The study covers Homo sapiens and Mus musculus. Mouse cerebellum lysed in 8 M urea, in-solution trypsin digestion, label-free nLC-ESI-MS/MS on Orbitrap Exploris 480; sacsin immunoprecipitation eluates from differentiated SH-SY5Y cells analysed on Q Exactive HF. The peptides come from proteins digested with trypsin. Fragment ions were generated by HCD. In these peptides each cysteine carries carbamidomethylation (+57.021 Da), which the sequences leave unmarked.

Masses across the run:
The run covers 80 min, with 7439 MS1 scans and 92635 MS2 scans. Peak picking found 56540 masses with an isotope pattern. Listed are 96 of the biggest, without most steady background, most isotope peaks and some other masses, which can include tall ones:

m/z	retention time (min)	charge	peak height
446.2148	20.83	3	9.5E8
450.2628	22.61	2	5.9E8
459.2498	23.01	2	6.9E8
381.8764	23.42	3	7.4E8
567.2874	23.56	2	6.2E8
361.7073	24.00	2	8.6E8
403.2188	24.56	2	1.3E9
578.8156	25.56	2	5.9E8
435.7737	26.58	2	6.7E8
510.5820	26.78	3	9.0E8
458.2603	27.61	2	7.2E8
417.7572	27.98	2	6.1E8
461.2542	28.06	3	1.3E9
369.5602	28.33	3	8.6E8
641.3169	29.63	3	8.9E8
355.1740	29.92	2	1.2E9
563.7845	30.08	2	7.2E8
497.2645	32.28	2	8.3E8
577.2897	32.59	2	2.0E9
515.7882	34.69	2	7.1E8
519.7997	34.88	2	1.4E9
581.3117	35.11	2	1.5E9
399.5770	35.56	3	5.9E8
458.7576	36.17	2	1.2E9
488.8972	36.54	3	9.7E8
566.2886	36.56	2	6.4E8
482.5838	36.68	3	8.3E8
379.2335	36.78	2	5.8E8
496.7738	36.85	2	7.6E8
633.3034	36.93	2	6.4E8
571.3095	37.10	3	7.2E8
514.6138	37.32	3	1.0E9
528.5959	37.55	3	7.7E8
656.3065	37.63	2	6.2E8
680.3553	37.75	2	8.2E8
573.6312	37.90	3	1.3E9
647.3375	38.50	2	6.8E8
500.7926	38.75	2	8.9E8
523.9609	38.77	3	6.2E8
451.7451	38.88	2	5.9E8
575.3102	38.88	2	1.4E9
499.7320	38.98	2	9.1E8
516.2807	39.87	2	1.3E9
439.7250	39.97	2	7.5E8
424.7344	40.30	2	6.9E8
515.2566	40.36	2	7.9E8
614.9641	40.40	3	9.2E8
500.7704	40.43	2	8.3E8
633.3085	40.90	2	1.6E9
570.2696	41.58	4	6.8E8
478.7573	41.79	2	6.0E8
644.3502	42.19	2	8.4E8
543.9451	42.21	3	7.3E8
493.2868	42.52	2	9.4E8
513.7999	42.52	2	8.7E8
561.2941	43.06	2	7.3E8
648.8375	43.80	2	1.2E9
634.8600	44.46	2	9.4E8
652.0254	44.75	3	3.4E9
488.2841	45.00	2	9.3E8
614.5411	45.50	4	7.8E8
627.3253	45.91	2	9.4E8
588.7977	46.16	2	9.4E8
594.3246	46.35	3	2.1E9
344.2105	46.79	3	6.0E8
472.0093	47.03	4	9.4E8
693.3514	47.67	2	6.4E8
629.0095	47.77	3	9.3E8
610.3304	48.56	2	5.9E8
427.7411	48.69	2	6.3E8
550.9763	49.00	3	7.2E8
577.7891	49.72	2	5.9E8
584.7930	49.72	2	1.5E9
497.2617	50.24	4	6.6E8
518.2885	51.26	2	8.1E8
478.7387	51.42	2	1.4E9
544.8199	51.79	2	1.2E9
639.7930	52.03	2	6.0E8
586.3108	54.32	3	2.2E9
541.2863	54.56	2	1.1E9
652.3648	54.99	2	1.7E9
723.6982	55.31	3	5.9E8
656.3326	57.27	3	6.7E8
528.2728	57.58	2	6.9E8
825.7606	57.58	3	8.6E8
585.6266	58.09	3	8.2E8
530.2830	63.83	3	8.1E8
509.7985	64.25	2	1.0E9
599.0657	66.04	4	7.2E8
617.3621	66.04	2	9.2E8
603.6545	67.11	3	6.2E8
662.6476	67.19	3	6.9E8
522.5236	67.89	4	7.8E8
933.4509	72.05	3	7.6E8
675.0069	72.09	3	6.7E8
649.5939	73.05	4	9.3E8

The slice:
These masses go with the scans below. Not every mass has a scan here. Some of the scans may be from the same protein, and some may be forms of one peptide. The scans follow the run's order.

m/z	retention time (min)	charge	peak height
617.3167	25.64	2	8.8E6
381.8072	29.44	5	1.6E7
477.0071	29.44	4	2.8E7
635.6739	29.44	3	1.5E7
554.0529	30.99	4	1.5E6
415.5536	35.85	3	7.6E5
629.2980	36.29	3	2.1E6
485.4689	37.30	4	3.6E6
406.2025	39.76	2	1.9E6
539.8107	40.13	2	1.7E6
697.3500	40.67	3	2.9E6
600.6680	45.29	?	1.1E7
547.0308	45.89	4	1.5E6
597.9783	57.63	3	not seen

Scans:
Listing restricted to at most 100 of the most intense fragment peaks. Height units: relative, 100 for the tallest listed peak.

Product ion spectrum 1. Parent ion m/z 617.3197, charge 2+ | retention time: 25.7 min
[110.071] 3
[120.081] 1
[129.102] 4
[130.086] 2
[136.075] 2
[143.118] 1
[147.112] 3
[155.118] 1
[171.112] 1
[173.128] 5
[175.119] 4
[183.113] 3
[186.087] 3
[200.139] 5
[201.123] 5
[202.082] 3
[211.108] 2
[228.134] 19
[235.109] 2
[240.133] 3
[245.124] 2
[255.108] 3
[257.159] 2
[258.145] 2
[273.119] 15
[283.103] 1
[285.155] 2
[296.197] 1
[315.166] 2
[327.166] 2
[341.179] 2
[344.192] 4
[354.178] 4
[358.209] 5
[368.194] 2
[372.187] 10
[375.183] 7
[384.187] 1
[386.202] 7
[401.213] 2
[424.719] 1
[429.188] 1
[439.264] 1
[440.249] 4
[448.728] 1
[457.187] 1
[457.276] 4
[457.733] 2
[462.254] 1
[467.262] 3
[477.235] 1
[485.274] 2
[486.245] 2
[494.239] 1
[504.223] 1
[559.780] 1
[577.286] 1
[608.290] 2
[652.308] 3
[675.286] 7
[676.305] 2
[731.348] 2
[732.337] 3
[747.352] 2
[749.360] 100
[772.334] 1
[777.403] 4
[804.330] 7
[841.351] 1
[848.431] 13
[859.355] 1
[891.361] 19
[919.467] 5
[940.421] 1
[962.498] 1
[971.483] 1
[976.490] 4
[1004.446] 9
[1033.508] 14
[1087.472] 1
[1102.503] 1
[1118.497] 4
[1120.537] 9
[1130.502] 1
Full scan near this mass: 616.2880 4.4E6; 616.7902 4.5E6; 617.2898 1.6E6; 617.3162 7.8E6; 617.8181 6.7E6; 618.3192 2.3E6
Peptide: LSGGAVPSASMTR, probability 90%
Source protein: Protein NDRG4 (Ndrg4, Q8BTG7)
Peak assignments:
m/z 749.360: y7
m/z 228.134: internal GAV
m/z 273.119: internal SGGA
m/z 1033.508: y11
m/z 848.431: y8
m/z 1120.537: y12
m/z 375.183: y7++
m/z 386.202: b5
m/z 201.123: b2
m/z 173.128: a2
m/z 358.209: a5
m/z 919.467: y9
m/z 175.119: y1
m/z 457.276: a6
m/z 976.490: y10
m/z 186.087: internal GGA
m/z 467.262: b6-H2O
m/z 240.133: b3-H2O
m/z 202.082: internal SGG
m/z 732.337: y7-NH3
m/z 652.308: y6
m/z 183.113: b2-H2O
m/z 485.274: b6
m/z 368.194: b5-H2O
m/z 731.348: y7-H2O
m/z 315.166: b4
m/z 258.145: b3
m/z 285.155: internal GGAV
m/z 494.239: y4
m/z 424.719: y8++
m/z 143.118: internal AV-CO
m/z 171.112: internal AV

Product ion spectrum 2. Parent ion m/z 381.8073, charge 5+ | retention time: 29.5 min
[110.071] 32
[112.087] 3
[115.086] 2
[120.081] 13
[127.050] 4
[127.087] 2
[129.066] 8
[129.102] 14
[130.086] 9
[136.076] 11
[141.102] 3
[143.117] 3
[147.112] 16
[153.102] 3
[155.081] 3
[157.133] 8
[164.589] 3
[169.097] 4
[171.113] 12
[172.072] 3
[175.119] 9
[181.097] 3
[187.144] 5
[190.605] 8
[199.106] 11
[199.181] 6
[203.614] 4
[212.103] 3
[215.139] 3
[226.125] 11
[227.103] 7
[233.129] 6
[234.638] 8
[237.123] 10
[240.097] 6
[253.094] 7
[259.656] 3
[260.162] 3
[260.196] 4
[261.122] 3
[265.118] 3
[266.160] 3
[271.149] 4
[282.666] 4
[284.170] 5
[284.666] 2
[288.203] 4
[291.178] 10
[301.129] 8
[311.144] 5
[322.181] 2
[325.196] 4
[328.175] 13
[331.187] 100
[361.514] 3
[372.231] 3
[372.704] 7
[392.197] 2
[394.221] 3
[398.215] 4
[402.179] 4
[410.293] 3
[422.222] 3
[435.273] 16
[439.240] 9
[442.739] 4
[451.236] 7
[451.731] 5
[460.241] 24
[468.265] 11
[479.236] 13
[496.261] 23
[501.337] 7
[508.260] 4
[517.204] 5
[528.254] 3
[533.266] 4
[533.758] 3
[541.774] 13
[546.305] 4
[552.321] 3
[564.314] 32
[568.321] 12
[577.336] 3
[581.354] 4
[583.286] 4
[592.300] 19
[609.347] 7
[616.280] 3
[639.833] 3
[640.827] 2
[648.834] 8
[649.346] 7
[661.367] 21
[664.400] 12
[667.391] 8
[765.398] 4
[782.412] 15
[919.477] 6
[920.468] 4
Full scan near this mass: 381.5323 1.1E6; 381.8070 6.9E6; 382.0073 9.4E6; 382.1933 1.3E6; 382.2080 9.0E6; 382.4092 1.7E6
Peptide: GNRPAILTYHDVGLNHK, probability 99%
Source protein: Protein NDRG4 (Ndrg4, Q8BTG7)
Peak assignments:
m/z 110.071: imm(H)
m/z 460.241: y8++
m/z 496.261: b5
m/z 592.300: y10++
m/z 147.112: y1
m/z 782.412: y7
m/z 129.102: y1-H2O
m/z 541.774: y9++
m/z 479.236: b5-NH3
m/z 328.175: b3
m/z 568.321: y5
m/z 136.076: imm(Y)
m/z 468.265: a5
m/z 130.086: y1-NH3
m/z 439.240: internal NRPA
m/z 648.834: y11++
m/z 667.391: y6
m/z 451.236: y8-H2O++
m/z 609.347: b6
m/z 919.477: y8
m/z 451.731: y8-NH3++
m/z 311.144: b3-NH3
m/z 284.170: y2
m/z 517.204: internal TYHD
m/z 398.215: y3
m/z 402.179: internal TYH
m/z 325.196: internal RPA
m/z 583.286: y10-H2O++
m/z 533.266: y9-NH3++
m/z 581.354: a6
m/z 765.398: y7-NH3
m/z 266.160: y2-H2O
m/z 639.833: y11-H2O++
m/z 172.072: b2
m/z 164.589: b3++
m/z 112.087: imm(R-NH3)
m/z 361.514: y9+++
m/z 284.666: y5++

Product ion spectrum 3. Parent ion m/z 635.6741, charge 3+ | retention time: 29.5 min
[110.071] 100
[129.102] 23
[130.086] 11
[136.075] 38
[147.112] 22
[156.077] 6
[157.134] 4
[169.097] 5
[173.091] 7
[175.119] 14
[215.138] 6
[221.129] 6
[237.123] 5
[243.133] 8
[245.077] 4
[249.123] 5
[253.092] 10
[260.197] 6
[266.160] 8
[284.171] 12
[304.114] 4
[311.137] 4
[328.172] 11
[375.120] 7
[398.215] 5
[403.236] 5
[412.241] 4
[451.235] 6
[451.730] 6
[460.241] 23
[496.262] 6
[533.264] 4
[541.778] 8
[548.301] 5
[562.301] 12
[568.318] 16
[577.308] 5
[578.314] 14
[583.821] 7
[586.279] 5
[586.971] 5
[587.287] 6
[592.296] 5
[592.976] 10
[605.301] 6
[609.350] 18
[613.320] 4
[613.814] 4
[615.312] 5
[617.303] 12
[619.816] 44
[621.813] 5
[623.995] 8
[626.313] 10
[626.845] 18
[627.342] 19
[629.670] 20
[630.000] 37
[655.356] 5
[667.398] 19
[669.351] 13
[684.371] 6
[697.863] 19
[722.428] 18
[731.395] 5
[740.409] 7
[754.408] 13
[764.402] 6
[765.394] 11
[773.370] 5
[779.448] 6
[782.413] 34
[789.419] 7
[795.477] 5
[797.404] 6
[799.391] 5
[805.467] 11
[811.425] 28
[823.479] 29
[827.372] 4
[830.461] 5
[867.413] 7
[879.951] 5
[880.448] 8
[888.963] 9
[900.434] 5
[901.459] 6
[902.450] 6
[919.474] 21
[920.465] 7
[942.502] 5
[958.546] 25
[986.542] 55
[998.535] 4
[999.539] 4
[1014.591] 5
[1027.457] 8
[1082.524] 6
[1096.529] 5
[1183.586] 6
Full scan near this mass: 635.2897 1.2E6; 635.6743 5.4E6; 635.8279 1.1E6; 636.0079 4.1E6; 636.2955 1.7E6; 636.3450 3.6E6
Same neutral mass as scan 2, in a different charge state and at about the same time. The peaks in common include that scan's y2, y3, y5, y7, y8, y8++, y9++ and y10++.
Peptide: GNRPAILTYHDVGLNHK, probability 99%
Source protein: Protein NDRG4 (Ndrg4, Q8BTG7)
Peak assignments:
m/z 110.071: imm(H)
m/z 986.542: b9
m/z 619.816: b11++
m/z 136.075: imm(Y)
m/z 630.000: parent-NH3+++
m/z 782.413: y7
m/z 823.479: b8
m/z 811.425: b15++
m/z 958.546: a9
m/z 460.241: y8++
m/z 129.102: y1-H2O
m/z 147.112: y1
m/z 919.474: y8
m/z 629.670: parent-H2O+++
m/z 697.863: b13++
m/z 609.350: b6
m/z 722.428: b7
m/z 568.318: y5
m/z 669.351: b12++
m/z 754.408: b14++
m/z 284.171: y2
m/z 562.301: b10++
m/z 130.086: y1-NH3
m/z 805.467: b8-H2O
m/z 765.394: y7-NH3
m/z 328.172: b3
m/z 253.092: internal HD
m/z 880.448: b16++ isotope
m/z 541.778: y9++
m/z 266.160: y2-H2O
m/z 789.419: y14++
m/z 1183.586: y10
m/z 451.730: y8-NH3++
m/z 451.235: y8-H2O++
m/z 156.077: b3-NH3++
m/z 215.138: internal LT
m/z 1082.524: y9
m/z 902.450: y8-NH3
m/z 764.402: y7-H2O
m/z 496.262: b5
m/z 901.459: y8-H2O
m/z 592.296: y10++
m/z 403.236: b8-H2O++
m/z 398.215: y3
m/z 879.951: b16++
m/z 795.477: a8
m/z 169.097: internal PA
m/z 412.241: b8++
m/z 533.264: y9-NH3++

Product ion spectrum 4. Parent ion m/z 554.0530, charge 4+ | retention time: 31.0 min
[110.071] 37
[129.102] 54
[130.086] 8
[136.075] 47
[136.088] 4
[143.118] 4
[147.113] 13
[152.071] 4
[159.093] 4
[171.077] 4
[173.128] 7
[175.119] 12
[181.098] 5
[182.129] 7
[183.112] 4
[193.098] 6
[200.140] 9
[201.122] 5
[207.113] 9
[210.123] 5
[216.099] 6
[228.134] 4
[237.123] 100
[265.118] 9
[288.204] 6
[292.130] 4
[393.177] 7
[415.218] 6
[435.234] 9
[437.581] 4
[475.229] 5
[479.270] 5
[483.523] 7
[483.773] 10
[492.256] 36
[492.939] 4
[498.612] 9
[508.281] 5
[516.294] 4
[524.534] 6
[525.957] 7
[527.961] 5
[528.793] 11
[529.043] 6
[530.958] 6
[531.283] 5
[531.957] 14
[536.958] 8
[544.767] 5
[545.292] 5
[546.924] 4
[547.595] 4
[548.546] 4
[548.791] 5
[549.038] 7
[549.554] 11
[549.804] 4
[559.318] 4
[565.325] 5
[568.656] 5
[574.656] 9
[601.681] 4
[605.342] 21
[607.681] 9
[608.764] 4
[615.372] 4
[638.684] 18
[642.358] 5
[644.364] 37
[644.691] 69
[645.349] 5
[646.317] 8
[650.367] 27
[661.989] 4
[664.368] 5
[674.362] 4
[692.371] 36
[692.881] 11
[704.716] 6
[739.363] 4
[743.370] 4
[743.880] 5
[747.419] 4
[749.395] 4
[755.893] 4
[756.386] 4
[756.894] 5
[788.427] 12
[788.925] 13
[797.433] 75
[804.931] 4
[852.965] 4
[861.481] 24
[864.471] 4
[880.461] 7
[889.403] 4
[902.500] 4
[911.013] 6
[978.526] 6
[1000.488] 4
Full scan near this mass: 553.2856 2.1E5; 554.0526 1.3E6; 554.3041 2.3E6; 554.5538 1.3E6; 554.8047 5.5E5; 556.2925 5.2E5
Peptide: TYQVKPIRNLNGHSIGPYR, probability 99%
Source protein: Methionine aminopeptidase 2 (Metap2, O08663)
Peak assignments:
m/z 237.123: a2
m/z 797.433: y14++
m/z 136.075: imm(Y)
m/z 110.071: imm(H)
m/z 692.371: y6
m/z 492.256: y4
m/z 650.367: y17+++
m/z 861.481: b15++
m/z 605.342: y5
m/z 531.957: y14+++
m/z 788.925: y14-NH3++
m/z 788.427: y14-H2O++
m/z 175.119: y1
m/z 549.554: parent-H2O++++
m/z 692.881: b12++
m/z 528.793: y18++++
m/z 200.140: internal QV-CO
m/z 607.681: y16+++
m/z 435.234: y3
m/z 574.656: b15+++
m/z 265.118: b2
m/z 536.958: b14+++
m/z 393.177: b3
m/z 173.128: internal SI-CO
m/z 529.043: y18++++ isotope
m/z 704.716: y18+++
m/z 911.013: y16++
m/z 415.218: y7++
m/z 664.368: b11++
m/z 201.122: internal SI
m/z 475.229: y4-NH3
m/z 852.965: b15-NH3++
m/z 674.362: y6-H2O
m/z 804.931: b14++
m/z 228.134: internal QV
m/z 292.130: internal YQ
m/z 183.112: internal SI-H2O
m/z 902.500: y16-NH3++
m/z 549.804: parent-NH3++++
m/z 1000.488: y9

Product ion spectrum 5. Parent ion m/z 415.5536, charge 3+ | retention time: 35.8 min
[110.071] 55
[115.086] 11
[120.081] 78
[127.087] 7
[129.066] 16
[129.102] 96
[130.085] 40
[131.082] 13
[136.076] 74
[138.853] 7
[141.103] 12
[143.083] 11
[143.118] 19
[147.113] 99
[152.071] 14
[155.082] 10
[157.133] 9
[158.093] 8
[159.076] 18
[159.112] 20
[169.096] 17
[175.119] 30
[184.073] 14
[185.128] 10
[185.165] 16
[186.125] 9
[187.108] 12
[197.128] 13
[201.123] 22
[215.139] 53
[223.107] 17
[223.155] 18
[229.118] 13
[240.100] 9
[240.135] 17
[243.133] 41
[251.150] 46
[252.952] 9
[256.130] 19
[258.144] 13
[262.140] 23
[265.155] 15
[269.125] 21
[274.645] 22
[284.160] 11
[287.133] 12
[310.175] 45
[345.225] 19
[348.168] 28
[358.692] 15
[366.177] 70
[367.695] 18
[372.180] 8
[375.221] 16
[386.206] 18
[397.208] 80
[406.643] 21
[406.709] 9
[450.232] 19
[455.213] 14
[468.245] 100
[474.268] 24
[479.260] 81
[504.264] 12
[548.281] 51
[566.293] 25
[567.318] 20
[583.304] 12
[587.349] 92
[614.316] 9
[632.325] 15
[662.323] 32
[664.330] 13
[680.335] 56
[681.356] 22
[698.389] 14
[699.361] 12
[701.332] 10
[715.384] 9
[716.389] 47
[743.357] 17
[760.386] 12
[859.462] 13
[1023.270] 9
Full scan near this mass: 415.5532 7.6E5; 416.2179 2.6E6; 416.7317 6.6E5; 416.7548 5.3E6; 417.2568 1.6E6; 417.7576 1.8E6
Peptide: GAVSAVQQELDK, probability 90%
Source protein: Methionine aminopeptidase 2 (Metap2, O08663)
Peak assignments:
m/z 147.113: y1
m/z 129.102: y1-H2O
m/z 130.085: y1-NH3
m/z 262.140: y2
m/z 386.206: b5
m/z 743.357: y6-NH3
m/z 375.221: y3
m/z 129.066: b2
m/z 632.325: y5
m/z 859.462: y7
m/z 760.386: y6
m/z 504.264: y4
m/z 614.316: y5-H2O
m/z 372.180: y6-NH3++

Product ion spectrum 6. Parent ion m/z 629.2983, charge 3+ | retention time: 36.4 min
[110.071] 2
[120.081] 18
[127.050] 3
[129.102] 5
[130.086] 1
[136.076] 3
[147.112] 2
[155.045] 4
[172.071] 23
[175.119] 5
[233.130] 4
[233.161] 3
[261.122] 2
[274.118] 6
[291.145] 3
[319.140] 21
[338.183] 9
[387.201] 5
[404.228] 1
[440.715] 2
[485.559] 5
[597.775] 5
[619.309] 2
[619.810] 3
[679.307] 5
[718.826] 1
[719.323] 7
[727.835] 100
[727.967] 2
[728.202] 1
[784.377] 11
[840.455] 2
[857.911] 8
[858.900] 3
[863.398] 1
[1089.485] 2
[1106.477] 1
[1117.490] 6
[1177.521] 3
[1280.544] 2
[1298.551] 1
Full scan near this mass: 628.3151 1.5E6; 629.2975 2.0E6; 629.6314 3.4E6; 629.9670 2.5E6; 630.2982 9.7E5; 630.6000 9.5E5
Peptide: GNFIPYANEERQEYR, probability 99%
Source protein: ATP-binding cassette sub-family A member 2 (Abca2, P41234)
Peak assignments:
m/z 727.835: y11++
m/z 172.071: b2
m/z 319.140: b3
m/z 120.081: imm(F)
m/z 784.377: y12++
m/z 338.183: y2
m/z 857.911: y13++
m/z 719.323: y11-NH3++
m/z 1117.490: b10-H2O
m/z 175.119: y1
m/z 679.307: y10++
m/z 597.775: y9++
m/z 155.045: b2-NH3
m/z 233.130: internal PY-CO
m/z 136.076: imm(Y)
m/z 1177.521: y9-NH3
m/z 291.145: a3
m/z 261.122: internal PY
m/z 440.715: y6++
m/z 1106.477: y8-NH3
m/z 863.398: y6-NH3
m/z 718.826: y11-H2O++

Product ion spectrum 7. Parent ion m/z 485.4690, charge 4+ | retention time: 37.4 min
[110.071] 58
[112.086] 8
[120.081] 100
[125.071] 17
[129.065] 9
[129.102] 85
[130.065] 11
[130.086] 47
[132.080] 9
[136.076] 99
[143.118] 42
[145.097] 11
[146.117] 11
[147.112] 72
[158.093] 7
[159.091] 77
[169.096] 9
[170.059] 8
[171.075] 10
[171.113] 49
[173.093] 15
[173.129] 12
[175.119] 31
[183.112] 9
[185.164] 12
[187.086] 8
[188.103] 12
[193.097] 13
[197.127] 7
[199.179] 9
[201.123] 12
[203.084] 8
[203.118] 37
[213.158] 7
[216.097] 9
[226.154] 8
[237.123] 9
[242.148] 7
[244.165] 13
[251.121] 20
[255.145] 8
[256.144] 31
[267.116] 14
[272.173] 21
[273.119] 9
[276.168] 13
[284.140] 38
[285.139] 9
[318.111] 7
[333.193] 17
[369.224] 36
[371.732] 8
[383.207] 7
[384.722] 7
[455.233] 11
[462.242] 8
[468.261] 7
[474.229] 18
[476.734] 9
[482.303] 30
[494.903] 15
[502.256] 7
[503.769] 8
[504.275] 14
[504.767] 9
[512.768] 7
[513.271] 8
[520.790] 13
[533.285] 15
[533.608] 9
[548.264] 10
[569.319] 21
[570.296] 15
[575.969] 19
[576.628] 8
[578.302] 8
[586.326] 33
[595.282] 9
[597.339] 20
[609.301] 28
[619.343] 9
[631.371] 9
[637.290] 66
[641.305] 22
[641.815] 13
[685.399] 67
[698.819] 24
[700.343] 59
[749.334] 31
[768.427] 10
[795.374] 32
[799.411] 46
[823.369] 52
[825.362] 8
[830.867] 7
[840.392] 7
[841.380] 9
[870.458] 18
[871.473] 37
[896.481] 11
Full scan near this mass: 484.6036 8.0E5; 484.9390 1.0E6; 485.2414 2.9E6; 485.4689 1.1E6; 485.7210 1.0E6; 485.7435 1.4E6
Peptide: FMYTDWADRHNPETR, probability 99%
Source protein: Neuroligin-1 (Nlgn1, Q99K10)
Peak assignments:
m/z 120.081: imm(F)
m/z 136.076: imm(Y)
m/z 159.091: imm(W)
m/z 110.071: imm(H)
m/z 175.119: y1
m/z 749.334: y12++
m/z 698.819: y11++
m/z 641.305: y10++
m/z 251.121: a2
m/z 276.168: y2
m/z 455.233: y7++
m/z 548.264: y9++
m/z 112.086: imm(R-NH3)
m/z 158.093: y1-NH3
m/z 502.256: y4
m/z 830.867: y13++

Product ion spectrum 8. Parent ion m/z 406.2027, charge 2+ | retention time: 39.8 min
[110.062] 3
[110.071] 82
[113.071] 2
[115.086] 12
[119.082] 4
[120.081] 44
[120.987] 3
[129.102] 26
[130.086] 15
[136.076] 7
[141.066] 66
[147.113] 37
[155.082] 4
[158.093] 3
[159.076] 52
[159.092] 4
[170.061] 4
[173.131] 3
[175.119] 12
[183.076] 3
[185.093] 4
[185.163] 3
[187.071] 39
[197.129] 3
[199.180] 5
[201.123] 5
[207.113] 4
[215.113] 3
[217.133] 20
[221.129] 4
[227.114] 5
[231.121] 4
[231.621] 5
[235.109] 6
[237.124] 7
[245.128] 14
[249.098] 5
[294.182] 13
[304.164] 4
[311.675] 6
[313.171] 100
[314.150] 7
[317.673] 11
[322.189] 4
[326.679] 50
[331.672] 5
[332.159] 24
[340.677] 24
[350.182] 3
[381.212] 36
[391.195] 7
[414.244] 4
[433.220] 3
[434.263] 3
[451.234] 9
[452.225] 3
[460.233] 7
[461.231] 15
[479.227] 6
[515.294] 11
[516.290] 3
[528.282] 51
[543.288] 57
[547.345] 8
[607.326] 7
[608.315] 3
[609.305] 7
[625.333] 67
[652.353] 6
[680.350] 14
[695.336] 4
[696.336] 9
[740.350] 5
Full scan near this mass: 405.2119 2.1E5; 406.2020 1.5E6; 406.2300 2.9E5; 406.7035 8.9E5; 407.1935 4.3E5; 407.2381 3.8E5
Peptide: ADPFSFK, probability 99%
Source protein: Mitogen-activated protein kinase kinase kinase 5 (Map3k5, O35099)
Peak assignments:
m/z 313.171: y5++
m/z 625.333: y5
m/z 159.076: a2
m/z 528.282: y4
m/z 120.081: imm(F)
m/z 187.071: b2
m/z 147.113: y1
m/z 381.212: y3
m/z 129.102: y1-H2O
m/z 332.159: internal PFS
m/z 217.133: internal PF-CO
m/z 130.086: y1-NH3
m/z 245.128: internal PF
m/z 294.182: y2
m/z 607.326: y5-H2O
m/z 314.150: internal PFS-H2O
m/z 235.109: internal FS
m/z 479.227: internal PFSF
m/z 304.164: y5-H2O++
m/z 207.113: internal FS-CO

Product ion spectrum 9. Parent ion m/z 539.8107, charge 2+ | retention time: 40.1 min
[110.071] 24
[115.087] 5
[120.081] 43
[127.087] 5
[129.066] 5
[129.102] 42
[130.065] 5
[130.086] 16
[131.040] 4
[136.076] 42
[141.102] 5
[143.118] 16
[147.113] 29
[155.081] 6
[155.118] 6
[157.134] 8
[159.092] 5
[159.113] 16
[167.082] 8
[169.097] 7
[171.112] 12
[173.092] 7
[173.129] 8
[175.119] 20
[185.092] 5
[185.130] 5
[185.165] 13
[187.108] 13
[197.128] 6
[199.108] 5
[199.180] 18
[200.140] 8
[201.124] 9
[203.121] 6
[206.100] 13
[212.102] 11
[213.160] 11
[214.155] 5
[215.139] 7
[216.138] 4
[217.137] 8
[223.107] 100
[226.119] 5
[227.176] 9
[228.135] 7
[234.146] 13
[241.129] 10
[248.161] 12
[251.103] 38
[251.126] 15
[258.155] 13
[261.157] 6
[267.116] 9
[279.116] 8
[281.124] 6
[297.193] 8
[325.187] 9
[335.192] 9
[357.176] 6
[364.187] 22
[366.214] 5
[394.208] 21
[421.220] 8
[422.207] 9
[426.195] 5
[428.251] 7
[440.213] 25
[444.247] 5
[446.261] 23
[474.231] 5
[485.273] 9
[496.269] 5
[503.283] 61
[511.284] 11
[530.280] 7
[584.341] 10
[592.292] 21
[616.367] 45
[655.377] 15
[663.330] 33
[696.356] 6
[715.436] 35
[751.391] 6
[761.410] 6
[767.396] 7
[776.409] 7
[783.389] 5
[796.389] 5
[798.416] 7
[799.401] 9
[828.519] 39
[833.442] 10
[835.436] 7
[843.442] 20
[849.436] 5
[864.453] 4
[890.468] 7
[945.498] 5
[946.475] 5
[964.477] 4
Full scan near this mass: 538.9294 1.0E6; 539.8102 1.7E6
Peptide: SYLVLPASTK, probability 99%
Source protein: Contactin-associated protein-like 4 (Cntnap4, Q99P47)
Peak assignments:
m/z 223.107: a2
m/z 503.283: y5
m/z 616.367: y6
m/z 129.102: y1-H2O
m/z 136.076: imm(Y)
m/z 828.519: y8
m/z 251.103: b2
m/z 715.436: y7
m/z 147.113: y1
m/z 364.187: b3
m/z 130.086: y1-NH3
m/z 655.377: b6-H2O
m/z 248.161: y2
m/z 335.192: y3
m/z 485.273: y5-H2O
m/z 357.176: internal PAST
Probably co-isolated: KADIGVAMGIAGSDVSK, charge 3, m/z 540.29; its peaks: b2 200.140, y2 234.146, b4 428.251, b6 584.341, y6 592.292, y7 663.330, y9 833.442, b9 843.442, y10 964.477

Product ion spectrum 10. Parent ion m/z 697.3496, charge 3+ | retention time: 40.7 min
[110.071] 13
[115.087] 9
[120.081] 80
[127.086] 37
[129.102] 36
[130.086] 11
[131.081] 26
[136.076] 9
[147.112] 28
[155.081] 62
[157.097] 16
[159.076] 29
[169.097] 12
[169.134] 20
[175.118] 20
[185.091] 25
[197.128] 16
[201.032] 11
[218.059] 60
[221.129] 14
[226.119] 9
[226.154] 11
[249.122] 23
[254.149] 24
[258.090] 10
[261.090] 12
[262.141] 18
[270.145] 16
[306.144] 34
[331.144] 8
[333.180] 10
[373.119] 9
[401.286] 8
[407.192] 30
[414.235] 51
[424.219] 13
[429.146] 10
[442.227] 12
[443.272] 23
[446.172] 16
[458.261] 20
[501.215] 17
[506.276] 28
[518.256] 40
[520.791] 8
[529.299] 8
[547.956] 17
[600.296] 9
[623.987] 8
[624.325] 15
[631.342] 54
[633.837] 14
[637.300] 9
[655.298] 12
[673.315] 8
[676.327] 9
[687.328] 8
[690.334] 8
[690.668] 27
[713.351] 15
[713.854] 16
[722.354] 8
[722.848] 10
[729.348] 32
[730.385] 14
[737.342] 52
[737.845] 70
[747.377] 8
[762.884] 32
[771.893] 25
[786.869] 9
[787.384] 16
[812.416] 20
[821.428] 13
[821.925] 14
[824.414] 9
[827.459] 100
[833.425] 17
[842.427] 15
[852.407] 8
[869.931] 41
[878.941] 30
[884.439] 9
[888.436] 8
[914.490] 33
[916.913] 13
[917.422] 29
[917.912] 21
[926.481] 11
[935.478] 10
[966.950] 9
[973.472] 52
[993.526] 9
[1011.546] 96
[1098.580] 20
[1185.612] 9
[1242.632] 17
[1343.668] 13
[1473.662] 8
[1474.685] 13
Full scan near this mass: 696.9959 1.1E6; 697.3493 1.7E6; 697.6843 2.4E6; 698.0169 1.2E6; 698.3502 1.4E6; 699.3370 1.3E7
Peptide: SAFTPATATGSSPSPVLGQGEK, probability 99%
Source protein: Intersectin-1 (Itsn1, Q9Z0R4)
Peak assignments:
m/z 827.459: y8
m/z 1011.546: y10
m/z 120.081: imm(F)
m/z 631.342: y6
m/z 414.235: y8++
m/z 518.256: y5
m/z 129.102: y1-H2O
m/z 306.144: b3
m/z 914.490: y9
m/z 729.348: b8-H2O
m/z 407.192: b4
m/z 159.076: b2
m/z 506.276: y10++
m/z 147.112: y1
m/z 131.081: a2
m/z 1098.580: y11
m/z 1242.632: y13
m/z 833.425: y18-H2O++
m/z 270.145: internal TPA
m/z 842.427: y18++
m/z 1343.668: y14
m/z 442.227: internal PATAT
m/z 130.086: y1-NH3
m/z 333.180: y3
m/z 884.439: y19-NH3++
m/z 676.327: b7
m/z 993.526: y10-H2O
m/z 1185.612: y12
m/z 747.377: b8

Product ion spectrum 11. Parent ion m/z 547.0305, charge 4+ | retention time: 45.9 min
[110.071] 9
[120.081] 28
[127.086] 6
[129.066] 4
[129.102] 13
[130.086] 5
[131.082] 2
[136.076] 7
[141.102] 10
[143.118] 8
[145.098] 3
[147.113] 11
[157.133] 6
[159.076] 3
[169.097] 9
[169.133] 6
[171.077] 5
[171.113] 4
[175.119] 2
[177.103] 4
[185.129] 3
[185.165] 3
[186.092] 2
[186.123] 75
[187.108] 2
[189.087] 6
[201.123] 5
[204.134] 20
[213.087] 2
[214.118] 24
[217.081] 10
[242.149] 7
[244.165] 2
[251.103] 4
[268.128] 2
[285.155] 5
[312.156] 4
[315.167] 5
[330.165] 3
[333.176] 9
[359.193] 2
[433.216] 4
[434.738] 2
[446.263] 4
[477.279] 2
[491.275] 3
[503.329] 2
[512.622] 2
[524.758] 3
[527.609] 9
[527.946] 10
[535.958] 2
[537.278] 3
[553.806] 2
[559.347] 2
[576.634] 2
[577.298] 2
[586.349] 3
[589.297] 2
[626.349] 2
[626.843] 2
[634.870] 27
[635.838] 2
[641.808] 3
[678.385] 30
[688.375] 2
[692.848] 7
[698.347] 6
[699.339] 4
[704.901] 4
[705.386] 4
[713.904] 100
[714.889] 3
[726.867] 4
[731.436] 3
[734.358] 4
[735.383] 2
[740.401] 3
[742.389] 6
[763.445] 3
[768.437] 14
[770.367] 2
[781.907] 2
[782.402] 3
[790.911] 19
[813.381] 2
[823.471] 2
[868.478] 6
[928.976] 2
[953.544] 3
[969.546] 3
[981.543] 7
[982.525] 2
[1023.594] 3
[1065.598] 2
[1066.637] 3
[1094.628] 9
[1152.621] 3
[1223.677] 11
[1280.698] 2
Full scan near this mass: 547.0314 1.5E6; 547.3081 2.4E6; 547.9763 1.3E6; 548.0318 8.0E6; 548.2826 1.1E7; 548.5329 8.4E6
Peptide: TDLAGFPVDYHTHLDSLRK, probability 99%
Source protein: Serine/threonine-protein kinase PAK 5 (Pak5, Q8C015)
Peak assignments:
m/z 120.081: imm(F)
m/z 790.911: y13++
m/z 129.102: y1-H2O
m/z 147.113: y1
m/z 527.946: y13+++ isotope
m/z 217.081: b2
m/z 527.609: y13+++
m/z 110.071: imm(H)
m/z 692.848: y11++
m/z 136.076: imm(Y)
m/z 742.389: y12++
m/z 189.087: a2
m/z 130.086: y1-NH3
m/z 312.156: b3-H2O
m/z 969.546: y8
m/z 782.402: y13-NH3++
m/z 330.165: b3
m/z 731.436: y6
m/z 781.907: y13-H2O++
m/z 553.806: y9++
m/z 503.329: y4
m/z 576.634: y14+++

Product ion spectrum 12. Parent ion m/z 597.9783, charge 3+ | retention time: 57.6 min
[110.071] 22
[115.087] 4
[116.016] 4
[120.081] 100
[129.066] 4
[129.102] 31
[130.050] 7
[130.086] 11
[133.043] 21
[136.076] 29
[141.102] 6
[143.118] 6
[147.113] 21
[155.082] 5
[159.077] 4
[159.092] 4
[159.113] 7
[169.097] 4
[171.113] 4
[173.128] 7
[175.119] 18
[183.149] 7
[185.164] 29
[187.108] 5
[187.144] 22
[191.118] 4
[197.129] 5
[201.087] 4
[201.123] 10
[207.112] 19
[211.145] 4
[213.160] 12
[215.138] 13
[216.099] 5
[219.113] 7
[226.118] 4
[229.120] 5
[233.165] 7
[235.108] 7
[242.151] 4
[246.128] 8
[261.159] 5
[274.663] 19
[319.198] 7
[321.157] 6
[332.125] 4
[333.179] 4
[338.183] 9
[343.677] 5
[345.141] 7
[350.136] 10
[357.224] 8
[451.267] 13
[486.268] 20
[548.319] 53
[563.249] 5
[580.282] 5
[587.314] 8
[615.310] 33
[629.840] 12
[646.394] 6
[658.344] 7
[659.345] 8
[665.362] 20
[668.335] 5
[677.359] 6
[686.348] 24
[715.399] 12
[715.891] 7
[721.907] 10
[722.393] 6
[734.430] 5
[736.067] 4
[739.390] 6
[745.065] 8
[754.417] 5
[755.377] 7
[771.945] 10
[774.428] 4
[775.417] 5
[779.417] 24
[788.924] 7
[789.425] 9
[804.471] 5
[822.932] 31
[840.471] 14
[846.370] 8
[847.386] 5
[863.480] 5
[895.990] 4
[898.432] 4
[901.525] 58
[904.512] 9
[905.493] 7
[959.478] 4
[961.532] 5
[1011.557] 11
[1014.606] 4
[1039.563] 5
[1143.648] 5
Peptide: FSDLAAELRNQLDTAK, probability 99%
Source protein: ATP-binding cassette sub-family A member 2 (Abca2, P41234)
Peak assignments:
m/z 120.081: imm(F)
m/z 822.932: y15++
m/z 129.102: y1-H2O
m/z 779.417: y14++
m/z 147.113: y1
m/z 665.362: y12++
m/z 207.112: a2
m/z 629.840: y11++
m/z 130.086: y1-NH3
m/z 721.907: y13++
m/z 201.123: y2-NH3
m/z 350.136: b3
m/z 658.344: y6-NH3
m/z 235.108: b2
m/z 319.198: y3
m/z 332.125: b3-H2O

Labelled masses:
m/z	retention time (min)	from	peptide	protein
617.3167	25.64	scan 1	LSGGAVPSASMTR	Ndrg4
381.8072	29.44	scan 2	GNRPAILTYHDVGLNHK	Ndrg4
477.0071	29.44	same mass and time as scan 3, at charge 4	GNRPAILTYHDVGLNHK	Ndrg4
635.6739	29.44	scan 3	GNRPAILTYHDVGLNHK	Ndrg4
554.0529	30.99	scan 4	TYQVKPIRNLNGHSIGPYR	Metap2
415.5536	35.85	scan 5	GAVSAVQQELDK	Metap2
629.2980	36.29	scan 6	GNFIPYANEERQEYR	Abca2
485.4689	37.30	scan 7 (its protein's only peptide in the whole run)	FMYTDWADRHNPETR	Nlgn1 (rests on one peptide)
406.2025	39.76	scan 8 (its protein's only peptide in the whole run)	ADPFSFK	Map3k5 (rests on one peptide)
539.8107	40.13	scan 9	SYLVLPASTK	Cntnap4
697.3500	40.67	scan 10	SAFTPATATGSSPSPVLGQGEK	Itsn1
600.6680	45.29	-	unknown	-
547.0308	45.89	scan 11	TDLAGFPVDYHTHLDSLRK	Pak5
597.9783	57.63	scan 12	FSDLAAELRNQLDTAK	Abca2

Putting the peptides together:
- Scans 1, 2 and 3: 2 peptides of Protein NDRG4 (Ndrg4, Q8BTG7). These scans cover residues 28-44 and 297-309 of its 352 residues.
- Scans 4 and 5: 2 peptides of Methionine aminopeptidase 2 (Metap2, O08663). These scans cover residues 47-58 and 319-337 of its 478 residues.
- Scans 6 and 12: 2 peptides of ATP-binding cassette sub-family A member 2 (Abca2, P41234). These scans cover residues 279-294 and 1502-1516 of its 2434 residues.